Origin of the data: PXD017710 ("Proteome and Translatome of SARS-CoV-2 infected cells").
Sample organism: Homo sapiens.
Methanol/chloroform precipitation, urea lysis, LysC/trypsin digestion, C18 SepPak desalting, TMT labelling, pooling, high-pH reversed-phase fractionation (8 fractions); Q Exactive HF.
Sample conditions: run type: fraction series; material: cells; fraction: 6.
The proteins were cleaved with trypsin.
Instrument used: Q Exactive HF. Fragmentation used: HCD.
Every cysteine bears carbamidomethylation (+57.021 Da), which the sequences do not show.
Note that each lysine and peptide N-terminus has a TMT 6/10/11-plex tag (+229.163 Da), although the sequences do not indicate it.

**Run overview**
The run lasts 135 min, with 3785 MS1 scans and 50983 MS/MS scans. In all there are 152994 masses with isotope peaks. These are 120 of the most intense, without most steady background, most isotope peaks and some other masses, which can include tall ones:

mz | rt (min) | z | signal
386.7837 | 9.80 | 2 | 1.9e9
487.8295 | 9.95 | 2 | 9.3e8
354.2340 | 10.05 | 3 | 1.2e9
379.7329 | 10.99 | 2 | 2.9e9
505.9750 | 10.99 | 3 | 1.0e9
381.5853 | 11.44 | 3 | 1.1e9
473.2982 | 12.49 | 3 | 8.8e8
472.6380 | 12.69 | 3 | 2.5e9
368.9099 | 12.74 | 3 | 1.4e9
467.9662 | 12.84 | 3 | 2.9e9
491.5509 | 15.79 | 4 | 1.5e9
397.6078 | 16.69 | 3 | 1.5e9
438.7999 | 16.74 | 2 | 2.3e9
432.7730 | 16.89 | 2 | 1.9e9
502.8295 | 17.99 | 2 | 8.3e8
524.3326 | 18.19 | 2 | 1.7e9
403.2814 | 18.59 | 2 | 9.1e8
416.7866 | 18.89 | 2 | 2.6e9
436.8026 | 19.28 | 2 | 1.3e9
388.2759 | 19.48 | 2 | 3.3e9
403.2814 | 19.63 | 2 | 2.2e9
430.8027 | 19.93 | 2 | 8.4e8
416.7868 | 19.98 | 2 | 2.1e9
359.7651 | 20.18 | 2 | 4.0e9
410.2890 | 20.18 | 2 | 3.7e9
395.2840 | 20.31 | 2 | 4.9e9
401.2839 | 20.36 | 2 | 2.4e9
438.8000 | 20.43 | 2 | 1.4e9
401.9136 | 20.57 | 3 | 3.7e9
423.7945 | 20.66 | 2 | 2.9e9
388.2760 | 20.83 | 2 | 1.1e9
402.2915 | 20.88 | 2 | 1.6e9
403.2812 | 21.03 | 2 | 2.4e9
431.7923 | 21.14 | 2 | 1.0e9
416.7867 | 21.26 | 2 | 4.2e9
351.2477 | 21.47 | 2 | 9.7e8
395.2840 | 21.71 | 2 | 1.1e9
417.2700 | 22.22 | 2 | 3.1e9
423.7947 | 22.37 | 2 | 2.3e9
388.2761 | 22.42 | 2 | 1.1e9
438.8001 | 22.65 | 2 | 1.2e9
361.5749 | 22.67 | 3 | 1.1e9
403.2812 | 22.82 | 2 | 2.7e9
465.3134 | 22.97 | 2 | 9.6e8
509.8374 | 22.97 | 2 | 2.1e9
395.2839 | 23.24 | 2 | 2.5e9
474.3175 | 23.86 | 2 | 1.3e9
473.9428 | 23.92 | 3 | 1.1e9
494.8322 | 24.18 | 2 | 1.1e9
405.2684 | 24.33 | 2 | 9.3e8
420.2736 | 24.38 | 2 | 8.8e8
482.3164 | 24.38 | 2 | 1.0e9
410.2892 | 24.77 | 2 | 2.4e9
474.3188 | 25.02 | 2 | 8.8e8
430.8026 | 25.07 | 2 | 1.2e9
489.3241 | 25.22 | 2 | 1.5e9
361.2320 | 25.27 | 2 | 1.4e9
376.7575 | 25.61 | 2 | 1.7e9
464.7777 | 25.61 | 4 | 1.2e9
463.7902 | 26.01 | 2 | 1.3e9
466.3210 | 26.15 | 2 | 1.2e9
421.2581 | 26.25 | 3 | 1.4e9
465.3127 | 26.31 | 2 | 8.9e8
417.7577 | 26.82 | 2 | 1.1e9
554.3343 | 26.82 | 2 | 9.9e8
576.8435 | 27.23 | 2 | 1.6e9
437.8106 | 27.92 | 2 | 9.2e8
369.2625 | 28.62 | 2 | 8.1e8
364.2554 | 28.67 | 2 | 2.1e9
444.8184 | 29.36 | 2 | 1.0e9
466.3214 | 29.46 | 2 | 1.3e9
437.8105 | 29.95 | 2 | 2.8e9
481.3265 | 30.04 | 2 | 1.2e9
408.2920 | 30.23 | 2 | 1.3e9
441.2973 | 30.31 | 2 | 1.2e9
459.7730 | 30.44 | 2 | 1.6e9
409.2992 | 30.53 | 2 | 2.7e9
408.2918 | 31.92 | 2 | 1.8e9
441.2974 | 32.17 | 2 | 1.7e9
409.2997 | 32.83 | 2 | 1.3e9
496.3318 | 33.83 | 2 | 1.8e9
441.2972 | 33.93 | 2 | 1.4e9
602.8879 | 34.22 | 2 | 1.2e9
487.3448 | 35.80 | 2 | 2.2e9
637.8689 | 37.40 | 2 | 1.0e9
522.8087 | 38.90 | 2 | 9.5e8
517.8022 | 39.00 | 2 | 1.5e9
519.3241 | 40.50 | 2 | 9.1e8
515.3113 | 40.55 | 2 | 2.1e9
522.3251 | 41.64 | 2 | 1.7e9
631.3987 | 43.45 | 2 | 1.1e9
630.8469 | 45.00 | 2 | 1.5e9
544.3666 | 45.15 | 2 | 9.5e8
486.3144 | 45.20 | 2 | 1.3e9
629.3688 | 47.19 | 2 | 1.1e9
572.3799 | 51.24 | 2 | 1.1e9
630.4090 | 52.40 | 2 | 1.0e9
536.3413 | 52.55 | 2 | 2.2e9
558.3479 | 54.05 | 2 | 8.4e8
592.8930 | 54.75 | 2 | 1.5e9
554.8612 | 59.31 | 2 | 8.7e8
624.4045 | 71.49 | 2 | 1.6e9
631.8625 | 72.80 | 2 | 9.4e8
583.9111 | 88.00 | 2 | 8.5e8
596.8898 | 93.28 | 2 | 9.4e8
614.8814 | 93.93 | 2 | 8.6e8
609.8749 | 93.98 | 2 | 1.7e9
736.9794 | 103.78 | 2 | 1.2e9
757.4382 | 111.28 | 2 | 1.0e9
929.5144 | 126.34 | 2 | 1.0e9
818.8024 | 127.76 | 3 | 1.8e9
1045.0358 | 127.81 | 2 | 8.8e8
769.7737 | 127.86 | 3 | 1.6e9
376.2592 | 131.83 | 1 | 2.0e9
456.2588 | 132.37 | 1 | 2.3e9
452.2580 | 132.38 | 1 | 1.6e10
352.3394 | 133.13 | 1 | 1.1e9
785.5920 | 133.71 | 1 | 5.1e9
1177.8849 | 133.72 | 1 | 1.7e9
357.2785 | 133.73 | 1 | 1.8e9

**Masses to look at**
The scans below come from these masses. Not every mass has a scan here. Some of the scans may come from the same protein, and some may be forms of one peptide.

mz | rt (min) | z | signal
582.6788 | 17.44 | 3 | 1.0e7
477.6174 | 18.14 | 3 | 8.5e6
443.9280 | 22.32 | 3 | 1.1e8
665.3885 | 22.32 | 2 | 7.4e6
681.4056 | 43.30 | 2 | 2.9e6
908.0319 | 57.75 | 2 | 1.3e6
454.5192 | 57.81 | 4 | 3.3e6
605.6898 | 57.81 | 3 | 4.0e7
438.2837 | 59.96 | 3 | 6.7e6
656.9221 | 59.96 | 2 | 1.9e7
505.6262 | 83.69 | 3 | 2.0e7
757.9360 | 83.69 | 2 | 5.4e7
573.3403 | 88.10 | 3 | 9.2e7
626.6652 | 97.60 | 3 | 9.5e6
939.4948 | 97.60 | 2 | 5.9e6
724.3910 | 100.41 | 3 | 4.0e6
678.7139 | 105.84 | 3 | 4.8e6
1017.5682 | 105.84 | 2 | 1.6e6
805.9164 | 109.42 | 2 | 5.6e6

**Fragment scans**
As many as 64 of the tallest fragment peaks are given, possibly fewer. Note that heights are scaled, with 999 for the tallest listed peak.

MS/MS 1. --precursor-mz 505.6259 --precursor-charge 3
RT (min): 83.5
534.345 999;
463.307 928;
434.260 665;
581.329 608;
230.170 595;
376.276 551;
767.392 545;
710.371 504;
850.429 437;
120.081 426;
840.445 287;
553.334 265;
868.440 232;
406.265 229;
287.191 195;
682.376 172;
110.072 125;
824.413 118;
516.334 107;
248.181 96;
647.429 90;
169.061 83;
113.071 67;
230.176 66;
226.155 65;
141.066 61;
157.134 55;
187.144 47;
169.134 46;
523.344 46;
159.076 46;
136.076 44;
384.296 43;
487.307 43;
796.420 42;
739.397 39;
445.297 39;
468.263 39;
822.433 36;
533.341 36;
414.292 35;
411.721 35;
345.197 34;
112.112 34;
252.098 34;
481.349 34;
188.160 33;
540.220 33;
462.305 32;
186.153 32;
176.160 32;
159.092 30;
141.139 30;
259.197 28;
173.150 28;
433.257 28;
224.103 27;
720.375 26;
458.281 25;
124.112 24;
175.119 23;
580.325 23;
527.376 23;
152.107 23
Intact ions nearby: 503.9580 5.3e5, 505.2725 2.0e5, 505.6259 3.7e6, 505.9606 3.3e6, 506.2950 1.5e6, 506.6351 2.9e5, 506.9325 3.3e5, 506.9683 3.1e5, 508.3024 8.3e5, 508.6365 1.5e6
Identified fragments:
120.081 imm(F)
141.066 internal GT-18
159.076 internal GT
230.170 intact tag
259.197 a1
287.191 b1
376.276 y1
406.265 a2
434.260 b2
445.297 y2-18
463.307 y2
516.334 y3-18
534.345 y3
553.334 a3
581.329 b3
647.429 y4
682.376 a4
710.371 b4
739.397 a5
767.392 b5
840.445 a6
850.429 b6-18
868.440 b6
Hits:
- GFFEGTIASK [99%]
From: Coatomer subunit alpha (COPA, P53621)

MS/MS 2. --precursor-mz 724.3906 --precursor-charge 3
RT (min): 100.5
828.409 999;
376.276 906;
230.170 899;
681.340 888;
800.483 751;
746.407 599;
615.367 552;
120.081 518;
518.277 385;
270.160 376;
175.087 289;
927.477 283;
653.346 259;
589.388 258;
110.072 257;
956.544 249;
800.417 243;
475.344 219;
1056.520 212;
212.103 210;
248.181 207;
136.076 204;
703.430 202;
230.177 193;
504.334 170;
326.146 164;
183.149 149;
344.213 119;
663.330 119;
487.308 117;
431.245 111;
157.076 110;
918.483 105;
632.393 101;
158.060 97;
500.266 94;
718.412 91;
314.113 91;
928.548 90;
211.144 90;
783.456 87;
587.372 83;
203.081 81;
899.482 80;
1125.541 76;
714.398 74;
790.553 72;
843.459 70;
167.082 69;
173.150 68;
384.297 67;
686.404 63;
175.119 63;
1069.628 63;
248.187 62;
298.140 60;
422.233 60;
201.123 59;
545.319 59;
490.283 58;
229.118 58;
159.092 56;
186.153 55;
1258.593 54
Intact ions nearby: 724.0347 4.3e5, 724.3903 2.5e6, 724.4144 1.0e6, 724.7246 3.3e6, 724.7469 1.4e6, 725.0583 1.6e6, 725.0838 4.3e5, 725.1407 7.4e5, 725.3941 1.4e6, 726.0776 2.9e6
Identified fragments: -
Hits: unassigned

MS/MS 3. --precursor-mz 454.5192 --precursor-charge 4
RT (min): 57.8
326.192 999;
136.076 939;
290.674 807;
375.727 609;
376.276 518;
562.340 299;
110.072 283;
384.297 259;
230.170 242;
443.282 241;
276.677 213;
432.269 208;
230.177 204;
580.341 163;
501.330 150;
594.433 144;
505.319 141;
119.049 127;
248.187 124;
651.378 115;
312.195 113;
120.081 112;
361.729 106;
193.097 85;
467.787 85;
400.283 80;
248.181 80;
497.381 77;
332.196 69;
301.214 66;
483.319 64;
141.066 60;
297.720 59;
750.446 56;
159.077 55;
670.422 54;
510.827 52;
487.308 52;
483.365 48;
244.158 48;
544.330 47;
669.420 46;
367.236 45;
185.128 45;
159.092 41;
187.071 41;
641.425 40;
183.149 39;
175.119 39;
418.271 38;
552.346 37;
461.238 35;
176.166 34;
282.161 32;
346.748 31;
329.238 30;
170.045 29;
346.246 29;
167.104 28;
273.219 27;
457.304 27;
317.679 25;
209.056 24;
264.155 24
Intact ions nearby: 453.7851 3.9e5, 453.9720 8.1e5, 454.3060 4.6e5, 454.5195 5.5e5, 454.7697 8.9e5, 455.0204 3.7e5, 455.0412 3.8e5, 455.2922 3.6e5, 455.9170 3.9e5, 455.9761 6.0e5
Identified fragments:
110.072 imm(H)
136.076 imm(Y)
159.077 internal GE-28
185.128 internal LA
187.071 internal GE
230.170 intact tag
244.158 y2-18^2
282.161 b3-17^2
290.674 b3^2
317.679 b4-17^2
326.192 b4^2
329.238 b1
375.727 b5^2
376.276 y1
432.269 b6^2
443.282 b2
467.787 b7^2
487.308 y2-18
505.319 y2
544.330 y3-18
552.346 a3
562.340 y3
580.341 b3
651.378 b4
750.446 b5
Hits:
- VNHAVLAVGYGEK [99%]
From: Pro-cathepsin H (CTSH, P09668)

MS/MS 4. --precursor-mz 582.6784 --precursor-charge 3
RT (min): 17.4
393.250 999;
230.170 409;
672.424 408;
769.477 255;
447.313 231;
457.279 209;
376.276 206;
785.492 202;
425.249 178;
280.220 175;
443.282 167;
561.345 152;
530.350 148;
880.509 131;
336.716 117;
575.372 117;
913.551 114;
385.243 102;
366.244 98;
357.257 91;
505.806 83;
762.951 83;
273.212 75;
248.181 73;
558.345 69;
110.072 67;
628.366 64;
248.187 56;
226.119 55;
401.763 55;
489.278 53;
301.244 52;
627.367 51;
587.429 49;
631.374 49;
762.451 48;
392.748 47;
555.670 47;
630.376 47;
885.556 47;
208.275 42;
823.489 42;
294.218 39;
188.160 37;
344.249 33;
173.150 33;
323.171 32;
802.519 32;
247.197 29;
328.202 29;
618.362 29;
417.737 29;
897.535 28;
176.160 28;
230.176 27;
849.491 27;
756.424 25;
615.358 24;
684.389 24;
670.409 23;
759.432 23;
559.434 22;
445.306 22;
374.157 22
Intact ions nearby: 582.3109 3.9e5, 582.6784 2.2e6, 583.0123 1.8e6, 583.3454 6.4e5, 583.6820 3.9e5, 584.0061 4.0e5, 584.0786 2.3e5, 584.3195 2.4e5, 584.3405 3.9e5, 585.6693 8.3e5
Identified fragments:
230.170 intact tag
294.218 b1^2
323.171 internal QPP
328.202 y4-17^2
336.716 y4^2
376.276 y1
385.243 y5^2
425.249 b3^2
447.313 y2
489.278 b4^2
558.345 y3-17
559.434 a1
561.345 precursor-64^3
575.372 y3
587.429 b1
672.424 y4
769.477 y5
785.492 b3-64
849.491 b3
880.509 y6-17
897.535 y6
913.551 b4-64
Hits:
- KM(ox)DQPPQAK [99%]
From: Heat shock 70 kDa protein 4 (HSPA4, P34932)

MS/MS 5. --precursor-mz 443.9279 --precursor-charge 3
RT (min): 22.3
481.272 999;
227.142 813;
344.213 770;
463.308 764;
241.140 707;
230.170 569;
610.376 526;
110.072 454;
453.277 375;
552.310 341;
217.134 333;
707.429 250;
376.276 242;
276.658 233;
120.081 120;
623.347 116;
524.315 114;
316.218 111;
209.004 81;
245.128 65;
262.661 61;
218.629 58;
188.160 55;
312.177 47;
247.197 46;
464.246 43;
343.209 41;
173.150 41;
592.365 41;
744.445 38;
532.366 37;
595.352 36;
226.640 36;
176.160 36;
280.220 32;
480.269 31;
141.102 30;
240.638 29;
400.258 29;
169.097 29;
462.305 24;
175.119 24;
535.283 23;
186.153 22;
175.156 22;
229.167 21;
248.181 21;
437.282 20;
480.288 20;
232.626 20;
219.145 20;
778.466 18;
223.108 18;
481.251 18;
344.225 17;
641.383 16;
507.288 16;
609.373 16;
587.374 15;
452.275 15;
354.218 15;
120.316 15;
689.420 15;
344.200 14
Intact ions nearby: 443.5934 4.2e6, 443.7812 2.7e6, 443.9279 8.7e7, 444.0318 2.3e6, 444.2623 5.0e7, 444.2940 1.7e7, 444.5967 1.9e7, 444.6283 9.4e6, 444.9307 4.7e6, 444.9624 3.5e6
Identified fragments:
110.072 imm(H)
120.081 imm(F)
141.102 internal AP-28
169.097 internal AP
217.134 internal PF-28
230.170 intact tag
232.626 b2-17^2
241.140 b2^2
245.128 internal PF
276.658 b3^2
312.177 b4^2
316.218 a1
344.213 b1
354.218 y4^2
376.276 y1
453.277 a2
463.308 y2
464.246 b2-17
481.272 b2
524.315 a3
535.283 b3-17
552.310 b3
592.365 y3-18
595.352 a4
610.376 y3
623.347 b4
689.420 y4-18
707.429 y4
778.466 y5
Hits:
- NHAAPFSK [99%]
From: Heat shock 70 kDa protein 4 (HSPA4, P34932) (or a close relative)

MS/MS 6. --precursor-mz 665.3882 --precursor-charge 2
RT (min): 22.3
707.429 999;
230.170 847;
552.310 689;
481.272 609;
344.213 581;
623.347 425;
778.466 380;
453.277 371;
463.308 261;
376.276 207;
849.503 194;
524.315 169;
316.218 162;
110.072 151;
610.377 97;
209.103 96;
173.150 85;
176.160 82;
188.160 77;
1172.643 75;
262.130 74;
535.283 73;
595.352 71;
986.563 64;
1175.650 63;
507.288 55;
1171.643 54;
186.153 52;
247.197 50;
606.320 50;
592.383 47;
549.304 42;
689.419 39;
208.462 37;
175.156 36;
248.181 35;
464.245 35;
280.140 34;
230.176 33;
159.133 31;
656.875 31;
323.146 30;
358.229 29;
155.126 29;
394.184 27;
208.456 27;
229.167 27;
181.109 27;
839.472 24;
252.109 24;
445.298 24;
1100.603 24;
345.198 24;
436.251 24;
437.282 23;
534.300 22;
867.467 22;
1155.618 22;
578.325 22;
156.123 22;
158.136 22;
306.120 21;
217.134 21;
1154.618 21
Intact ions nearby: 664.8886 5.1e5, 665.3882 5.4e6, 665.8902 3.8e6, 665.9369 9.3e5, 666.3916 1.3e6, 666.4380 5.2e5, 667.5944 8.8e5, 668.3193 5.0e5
Same neutral mass as scan 5, at another charge and at about the same time. Recurring here: scan 5's b2, b3, b4, y1, y2, y3, y4 and y5.
Identified fragments:
110.072 imm(H)
181.109 internal HA-28
209.103 internal HA
230.170 intact tag
280.140 internal HAA
316.218 a1
344.213 b1
376.276 y1
445.298 y2-18
453.277 a2
463.308 y2
464.245 b2-17
481.272 b2
524.315 a3
534.300 b3-18
535.283 b3-17
552.310 b3
595.352 a4
606.320 b4-17
610.377 y3
623.347 b4
656.875 precursor-17^2
689.419 y4-18
707.429 y4
778.466 y5
839.472 a6
849.503 y6
867.467 b6
986.563 y7
Hits:
- NHAAPFSK [99%]
From: Heat shock 70 kDa protein 4 (HSPA4, P34932) (or a close relative)

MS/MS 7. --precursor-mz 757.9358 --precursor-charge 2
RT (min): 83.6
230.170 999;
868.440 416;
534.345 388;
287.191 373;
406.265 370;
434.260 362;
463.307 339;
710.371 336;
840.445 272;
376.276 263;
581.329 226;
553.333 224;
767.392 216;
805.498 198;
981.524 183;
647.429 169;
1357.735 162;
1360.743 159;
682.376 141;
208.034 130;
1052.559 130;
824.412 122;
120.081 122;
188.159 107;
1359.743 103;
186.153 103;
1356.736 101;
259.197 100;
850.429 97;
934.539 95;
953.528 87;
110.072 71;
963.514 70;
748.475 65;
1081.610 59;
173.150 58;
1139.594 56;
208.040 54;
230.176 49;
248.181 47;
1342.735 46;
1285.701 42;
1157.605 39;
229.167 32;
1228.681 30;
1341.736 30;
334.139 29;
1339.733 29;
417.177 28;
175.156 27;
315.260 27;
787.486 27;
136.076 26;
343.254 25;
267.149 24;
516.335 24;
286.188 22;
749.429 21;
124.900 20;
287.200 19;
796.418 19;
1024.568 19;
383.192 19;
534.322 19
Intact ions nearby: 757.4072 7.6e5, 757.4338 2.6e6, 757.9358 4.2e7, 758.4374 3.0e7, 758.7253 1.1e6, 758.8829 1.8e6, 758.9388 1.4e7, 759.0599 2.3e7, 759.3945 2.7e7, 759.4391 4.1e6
The same neutral mass as scan 1, in a different charge state and at about the same time. Recurring here: scan 1's b3, b4, b5, b6, y1, y2, y3 and y4.
Identified fragments:
120.081 imm(F)
230.170 intact tag
259.197 a1
287.191 b1
334.139 internal FEG
376.276 y1
406.265 a2
434.260 b2
463.307 y2
516.335 y3-18
534.345 y3
553.333 a3
581.329 b3
647.429 y4
682.376 a4
710.371 b4
748.475 y5
767.392 b5
787.486 y6-18
805.498 y6
840.445 a6
850.429 b6-18
868.440 b6
934.539 y7
953.528 a7
963.514 b7-18
981.524 b7
1024.568 a8
1052.559 b8
1081.610 y8
1139.594 b9
1228.681 y9
Hits:
- GFFEGTIASK [99%]
From: Coatomer subunit alpha (COPA, P53621)

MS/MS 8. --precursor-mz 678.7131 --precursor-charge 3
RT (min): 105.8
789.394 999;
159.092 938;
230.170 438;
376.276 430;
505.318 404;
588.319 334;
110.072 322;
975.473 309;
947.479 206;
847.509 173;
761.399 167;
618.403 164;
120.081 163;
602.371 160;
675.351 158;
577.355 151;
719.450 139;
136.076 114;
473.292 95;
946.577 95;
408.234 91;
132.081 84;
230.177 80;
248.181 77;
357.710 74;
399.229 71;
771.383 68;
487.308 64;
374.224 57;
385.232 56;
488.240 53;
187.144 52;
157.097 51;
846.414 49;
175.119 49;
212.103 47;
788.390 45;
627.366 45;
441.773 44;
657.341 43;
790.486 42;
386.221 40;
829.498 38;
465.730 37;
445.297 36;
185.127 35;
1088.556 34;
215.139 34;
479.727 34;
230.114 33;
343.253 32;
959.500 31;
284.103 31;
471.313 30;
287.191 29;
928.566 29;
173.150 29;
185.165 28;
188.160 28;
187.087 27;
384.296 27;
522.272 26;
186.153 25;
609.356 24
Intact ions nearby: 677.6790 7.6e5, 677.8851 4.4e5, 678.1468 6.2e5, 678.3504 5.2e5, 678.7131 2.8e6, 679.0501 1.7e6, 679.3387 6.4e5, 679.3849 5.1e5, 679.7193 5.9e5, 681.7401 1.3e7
Identified fragments:
157.097 internal VG
159.092 imm(W)
187.144 internal TL-28
212.103 internal GAT-18
215.139 internal TL
230.114 internal GAT
230.170 intact tag
287.191 b1
374.224 b2
376.276 y1
445.297 a3
473.292 b3
487.308 y2-18
505.318 y2
588.319 b4
618.403 y3
657.341 b5-18
675.351 b5
719.450 y4
761.399 a6
771.383 b6-18
789.394 b6
790.486 y5
829.498 y6-18
847.509 y6
928.566 y7-18
946.577 y7
947.479 a7
975.473 b7
1088.556 b8
Hits:
- GSVDSNWIVGATLEK [99%]
From: Mitochondrial import receptor subunit TOM40 homolog (TOMM40, O96008)

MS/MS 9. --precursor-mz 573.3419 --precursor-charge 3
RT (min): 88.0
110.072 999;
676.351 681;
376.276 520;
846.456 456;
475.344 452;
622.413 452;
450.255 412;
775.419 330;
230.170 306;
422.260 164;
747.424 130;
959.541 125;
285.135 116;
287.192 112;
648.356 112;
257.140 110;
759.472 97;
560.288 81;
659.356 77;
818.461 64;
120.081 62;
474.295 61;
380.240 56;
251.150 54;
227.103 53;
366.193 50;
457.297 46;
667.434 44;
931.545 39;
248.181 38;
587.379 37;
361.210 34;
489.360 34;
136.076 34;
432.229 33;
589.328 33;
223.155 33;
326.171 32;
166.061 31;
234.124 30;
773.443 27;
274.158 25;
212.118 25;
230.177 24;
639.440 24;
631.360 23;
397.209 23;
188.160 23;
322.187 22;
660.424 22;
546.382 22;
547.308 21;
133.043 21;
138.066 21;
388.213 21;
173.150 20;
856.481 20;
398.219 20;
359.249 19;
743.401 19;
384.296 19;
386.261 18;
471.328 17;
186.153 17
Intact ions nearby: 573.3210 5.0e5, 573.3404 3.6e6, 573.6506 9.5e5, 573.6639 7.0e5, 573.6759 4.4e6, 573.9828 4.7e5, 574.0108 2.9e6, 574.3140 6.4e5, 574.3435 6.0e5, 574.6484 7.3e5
Identified fragments:
110.072 imm(H)
120.081 imm(F)
136.076 imm(Y)
223.155 internal LH-28
227.103 internal PE
230.170 intact tag
251.150 internal LH
257.140 internal HF-28
285.135 internal HF
287.192 b1
322.187 internal ALH
326.171 internal PEV
359.249 y1-17
376.276 y1
380.240 y4^2
397.209 internal PEVA
398.219 internal LHF
422.260 a2
450.255 b2
475.344 y2
547.308 b3
622.413 y3
648.356 a4
676.351 b4
747.424 a5
759.472 y4
775.419 b5
818.461 a6
846.456 b6
931.545 a7
959.541 b7
Hits:
- GYPEVALHFVK [99%]
From: Coatomer subunit alpha (COPA, P53621)

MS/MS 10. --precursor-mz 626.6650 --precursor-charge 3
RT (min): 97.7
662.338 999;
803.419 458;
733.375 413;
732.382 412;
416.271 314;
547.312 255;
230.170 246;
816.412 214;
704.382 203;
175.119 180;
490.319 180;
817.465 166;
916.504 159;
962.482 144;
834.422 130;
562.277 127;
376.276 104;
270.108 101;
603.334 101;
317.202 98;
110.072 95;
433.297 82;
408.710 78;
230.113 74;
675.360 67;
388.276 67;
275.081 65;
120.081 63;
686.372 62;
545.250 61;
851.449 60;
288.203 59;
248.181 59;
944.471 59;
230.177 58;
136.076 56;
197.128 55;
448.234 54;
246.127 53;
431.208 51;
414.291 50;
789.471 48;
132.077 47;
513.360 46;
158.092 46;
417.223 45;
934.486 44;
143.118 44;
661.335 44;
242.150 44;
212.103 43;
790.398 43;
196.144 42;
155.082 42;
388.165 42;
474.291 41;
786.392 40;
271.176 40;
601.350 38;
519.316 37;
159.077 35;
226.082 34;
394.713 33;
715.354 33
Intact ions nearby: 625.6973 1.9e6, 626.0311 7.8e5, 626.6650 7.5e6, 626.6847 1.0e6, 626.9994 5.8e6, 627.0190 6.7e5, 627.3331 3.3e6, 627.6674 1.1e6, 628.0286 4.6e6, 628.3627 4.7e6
Identified fragments:
158.092 y1-17
175.119 y1
212.103 internal TQ-18
230.113 internal TQ
230.170 intact tag
242.150 internal QI
271.176 y2-17
275.081 internal NC
288.203 y2
317.202 b1
388.165 internal LNC
388.276 a2
416.271 b2
431.208 y3-17
448.234 y3
519.316 a3
545.250 y4-17
547.312 b3
562.277 y4
662.338 b4
675.360 y5
732.382 y6
733.375 b5
786.392 y7-17
803.419 y7
816.412 b6-18
834.422 b6
916.504 y8
934.486 a7
944.471 b7-18
962.482 b7
Hits:
- SVMDATQIAGLNCLR [99%]
From: Heat shock 70 kDa protein 4 (HSPA4, P34932)

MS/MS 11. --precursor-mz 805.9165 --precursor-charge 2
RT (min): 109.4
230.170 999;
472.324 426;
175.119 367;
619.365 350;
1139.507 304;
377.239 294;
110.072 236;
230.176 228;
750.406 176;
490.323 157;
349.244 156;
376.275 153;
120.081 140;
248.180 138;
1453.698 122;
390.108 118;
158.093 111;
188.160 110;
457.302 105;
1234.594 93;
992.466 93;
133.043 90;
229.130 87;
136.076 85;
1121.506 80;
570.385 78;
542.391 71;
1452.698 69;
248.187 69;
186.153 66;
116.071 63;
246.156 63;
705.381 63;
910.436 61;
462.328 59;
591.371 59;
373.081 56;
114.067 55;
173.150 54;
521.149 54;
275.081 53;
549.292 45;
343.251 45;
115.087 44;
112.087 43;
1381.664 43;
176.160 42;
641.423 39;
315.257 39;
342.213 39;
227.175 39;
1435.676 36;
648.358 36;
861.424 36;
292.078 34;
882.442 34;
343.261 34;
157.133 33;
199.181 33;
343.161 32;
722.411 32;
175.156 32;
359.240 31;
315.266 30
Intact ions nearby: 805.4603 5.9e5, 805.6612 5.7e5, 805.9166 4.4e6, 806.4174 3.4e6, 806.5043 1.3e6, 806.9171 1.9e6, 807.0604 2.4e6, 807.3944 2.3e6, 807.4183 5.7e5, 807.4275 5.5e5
Identified fragments:
112.087 imm(R-17)
120.081 imm(F)
133.043 imm(C(cam))
158.093 y1-17
175.119 y1
199.181 internal LL-28
227.175 internal LL
229.130 y2-17
230.170 intact tag
246.156 y2
275.081 internal CN
292.078 internal MC
342.213 y3-17
343.161 internal NDL
349.244 a1
359.240 y3
377.239 b1
390.108 internal CND
462.328 a2
472.324 y4
490.323 b2
521.149 internal MCND
591.371 a3
619.365 b3
722.411 a4
750.406 b4
861.424 y7
882.442 a5
910.436 b5
992.466 y8
1121.506 y9
1139.507 b7
1234.594 y10
Hits:
- FLEMCNDLLAR [99%]
From: Heat shock 70 kDa protein 4 (HSPA4, P34932)

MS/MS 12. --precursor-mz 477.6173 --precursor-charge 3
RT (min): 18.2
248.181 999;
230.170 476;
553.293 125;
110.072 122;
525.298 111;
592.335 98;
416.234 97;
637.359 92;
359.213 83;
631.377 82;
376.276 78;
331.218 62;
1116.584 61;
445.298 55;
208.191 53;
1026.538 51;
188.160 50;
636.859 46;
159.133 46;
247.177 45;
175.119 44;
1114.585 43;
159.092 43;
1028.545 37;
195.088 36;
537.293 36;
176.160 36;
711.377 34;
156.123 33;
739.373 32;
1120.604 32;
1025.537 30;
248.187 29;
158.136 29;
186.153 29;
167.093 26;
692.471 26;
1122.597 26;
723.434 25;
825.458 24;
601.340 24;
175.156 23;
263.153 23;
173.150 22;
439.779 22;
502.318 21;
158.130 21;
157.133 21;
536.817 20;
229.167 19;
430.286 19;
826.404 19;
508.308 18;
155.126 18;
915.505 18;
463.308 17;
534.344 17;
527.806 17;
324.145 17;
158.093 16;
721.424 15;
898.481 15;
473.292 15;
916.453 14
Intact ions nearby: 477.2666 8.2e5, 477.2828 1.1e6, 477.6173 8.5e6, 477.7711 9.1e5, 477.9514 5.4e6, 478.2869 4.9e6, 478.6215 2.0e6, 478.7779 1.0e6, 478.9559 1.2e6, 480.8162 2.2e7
Identified fragments: -
Hits: unknown

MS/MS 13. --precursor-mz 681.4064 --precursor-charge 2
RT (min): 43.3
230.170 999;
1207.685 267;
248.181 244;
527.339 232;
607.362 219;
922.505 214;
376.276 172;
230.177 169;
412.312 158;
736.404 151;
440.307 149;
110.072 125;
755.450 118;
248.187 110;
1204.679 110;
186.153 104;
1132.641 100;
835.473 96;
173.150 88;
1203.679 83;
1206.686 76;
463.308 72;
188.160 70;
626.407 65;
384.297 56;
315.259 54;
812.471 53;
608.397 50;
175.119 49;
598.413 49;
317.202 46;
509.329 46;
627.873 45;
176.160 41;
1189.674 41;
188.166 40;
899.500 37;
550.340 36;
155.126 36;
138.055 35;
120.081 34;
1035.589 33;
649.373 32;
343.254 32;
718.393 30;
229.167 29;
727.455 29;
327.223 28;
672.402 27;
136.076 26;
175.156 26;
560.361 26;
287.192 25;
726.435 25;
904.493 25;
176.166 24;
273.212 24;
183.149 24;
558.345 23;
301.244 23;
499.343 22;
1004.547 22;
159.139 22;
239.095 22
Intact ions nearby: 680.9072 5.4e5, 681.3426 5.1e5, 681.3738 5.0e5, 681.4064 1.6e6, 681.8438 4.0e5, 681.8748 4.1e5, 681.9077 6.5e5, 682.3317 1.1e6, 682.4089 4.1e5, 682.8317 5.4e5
Identified fragments:
230.170 intact tag
327.223 b1
376.276 y1
412.312 a2
440.307 b2
463.308 y2
499.343 a3
509.329 b3-18
527.339 b3
550.340 y3
598.413 a4
607.362 y4
608.397 b4-18
626.407 b4
672.402 precursor-18^2
718.393 y5-18
727.455 a5
736.404 y5
755.450 b5
812.471 b6
835.473 y6
899.500 b7
904.493 y7-18
922.505 y7
1035.589 y8
Hits:
- PISVEGSSK [99%]
From: Calcyclin-binding protein (CACYBP, Q9HB71)

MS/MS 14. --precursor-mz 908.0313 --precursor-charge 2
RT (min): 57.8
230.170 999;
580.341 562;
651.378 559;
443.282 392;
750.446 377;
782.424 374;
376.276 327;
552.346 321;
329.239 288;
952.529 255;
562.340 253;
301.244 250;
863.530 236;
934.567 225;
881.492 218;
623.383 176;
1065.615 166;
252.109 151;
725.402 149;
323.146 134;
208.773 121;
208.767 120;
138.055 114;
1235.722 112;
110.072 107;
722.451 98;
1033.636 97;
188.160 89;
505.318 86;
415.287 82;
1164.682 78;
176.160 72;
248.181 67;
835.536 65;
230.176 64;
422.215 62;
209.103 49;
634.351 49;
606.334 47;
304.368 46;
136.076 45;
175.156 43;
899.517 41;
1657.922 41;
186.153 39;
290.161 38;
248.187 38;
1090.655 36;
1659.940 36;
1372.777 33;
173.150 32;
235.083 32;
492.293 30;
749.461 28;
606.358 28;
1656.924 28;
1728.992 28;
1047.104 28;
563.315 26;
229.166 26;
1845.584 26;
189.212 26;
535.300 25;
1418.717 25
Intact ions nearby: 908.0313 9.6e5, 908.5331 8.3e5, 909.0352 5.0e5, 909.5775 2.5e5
The same neutral mass as scan 3, at another charge and at about the same time. Shared peaks include scan 3's b1, b2, b3, b4, b5, y1, y2 and y3.
Identified fragments:
110.072 imm(H)
136.076 imm(Y)
209.103 internal HA
230.170 intact tag
252.109 internal NH
301.244 a1
323.146 internal NHA
329.239 b1
376.276 y1
415.287 a2
422.215 internal NHAV
443.282 b2
505.318 y2
552.346 a3
562.340 y3
563.315 b3-17
580.341 b3
623.383 a4
634.351 b4-17
651.378 b4
722.451 a5
725.402 y4
750.446 b5
782.424 y5
835.536 a6
863.530 b6
881.492 y6
899.517 precursor-17^2
934.567 b7
952.529 y7
1033.636 b8
1065.615 y8
1090.655 b9
1164.682 y9
1235.722 y10
1372.777 y11
Hits:
- VNHAVLAVGYGEK [99%]
From: Pro-cathepsin H (CTSH, P09668)

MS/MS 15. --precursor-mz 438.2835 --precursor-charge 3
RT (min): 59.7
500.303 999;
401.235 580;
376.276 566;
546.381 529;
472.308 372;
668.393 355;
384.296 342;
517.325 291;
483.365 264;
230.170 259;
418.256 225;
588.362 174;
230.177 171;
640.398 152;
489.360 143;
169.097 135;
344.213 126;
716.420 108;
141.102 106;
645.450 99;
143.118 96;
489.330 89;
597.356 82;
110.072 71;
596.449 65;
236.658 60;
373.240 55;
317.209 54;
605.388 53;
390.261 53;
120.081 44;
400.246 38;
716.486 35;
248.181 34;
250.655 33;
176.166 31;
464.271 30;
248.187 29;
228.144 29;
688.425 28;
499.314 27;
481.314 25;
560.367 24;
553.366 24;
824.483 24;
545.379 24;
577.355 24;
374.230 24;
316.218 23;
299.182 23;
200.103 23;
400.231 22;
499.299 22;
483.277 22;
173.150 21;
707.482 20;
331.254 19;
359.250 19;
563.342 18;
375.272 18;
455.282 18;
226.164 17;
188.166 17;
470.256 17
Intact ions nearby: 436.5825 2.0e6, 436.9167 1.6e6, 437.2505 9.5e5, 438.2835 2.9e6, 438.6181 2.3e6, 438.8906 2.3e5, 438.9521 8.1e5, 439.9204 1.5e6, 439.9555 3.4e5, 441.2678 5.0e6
Identified fragments:
141.102 internal PA-28
169.097 internal PA
230.170 intact tag
316.218 a1
344.213 b1
359.250 y1-17
373.240 a2
376.276 y1
401.235 b2
472.308 a3
483.277 b3-17
489.360 y2
500.303 b3
546.381 y3
597.356 b4
640.398 a5
645.450 y4
668.393 b5
716.486 y5
824.483 b7
Hits:
- NGVPAVGLK [99%]
From: Coatomer subunit alpha (COPA, P53621)

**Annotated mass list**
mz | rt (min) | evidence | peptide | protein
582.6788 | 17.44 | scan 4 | KM(ox)DQPPQAK | HSPA4
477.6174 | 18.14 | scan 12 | unlabelled | -
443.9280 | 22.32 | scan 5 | NHAAPFSK | HSPA4 (or a close relative)
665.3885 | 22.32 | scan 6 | NHAAPFSK | HSPA4 (or a close relative)
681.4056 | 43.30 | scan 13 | PISVEGSSK | CACYBP
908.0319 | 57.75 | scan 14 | VNHAVLAVGYGEK | CTSH
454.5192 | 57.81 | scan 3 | VNHAVLAVGYGEK | CTSH
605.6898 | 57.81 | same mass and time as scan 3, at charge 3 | VNHAVLAVGYGEK | CTSH
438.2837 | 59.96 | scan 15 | NGVPAVGLK | COPA
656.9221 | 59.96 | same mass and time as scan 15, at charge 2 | NGVPAVGLK | COPA
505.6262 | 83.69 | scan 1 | GFFEGTIASK | COPA
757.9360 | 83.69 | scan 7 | GFFEGTIASK | COPA
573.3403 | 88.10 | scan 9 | GYPEVALHFVK | COPA
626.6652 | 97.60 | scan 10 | SVMDATQIAGLNCLR | HSPA4
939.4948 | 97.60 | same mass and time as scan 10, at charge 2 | SVMDATQIAGLNCLR | HSPA4
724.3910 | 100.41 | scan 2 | unlabelled | -
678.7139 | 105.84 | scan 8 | GSVDSNWIVGATLEK | TOMM40
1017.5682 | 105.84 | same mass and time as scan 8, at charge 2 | GSVDSNWIVGATLEK | TOMM40
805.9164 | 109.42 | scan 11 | FLEMCNDLLAR | HSPA4

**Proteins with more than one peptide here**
- Scans 1, 7, 9 and 15: 3 peptides of Coatomer subunit alpha (COPA, P53621). These scans cover residues 633-643, 816-825 and 994-1002 of its 1224 residues.
- Scans 4, 5, 6, 10 and 11: 4 peptides of Heat shock 70 kDa protein 4 (HSPA4, P34932). These scans cover residues 155-169, 306-316, 423-430 and 560-568 of its 840 residues. 1 of the peptides could also come from a close relative.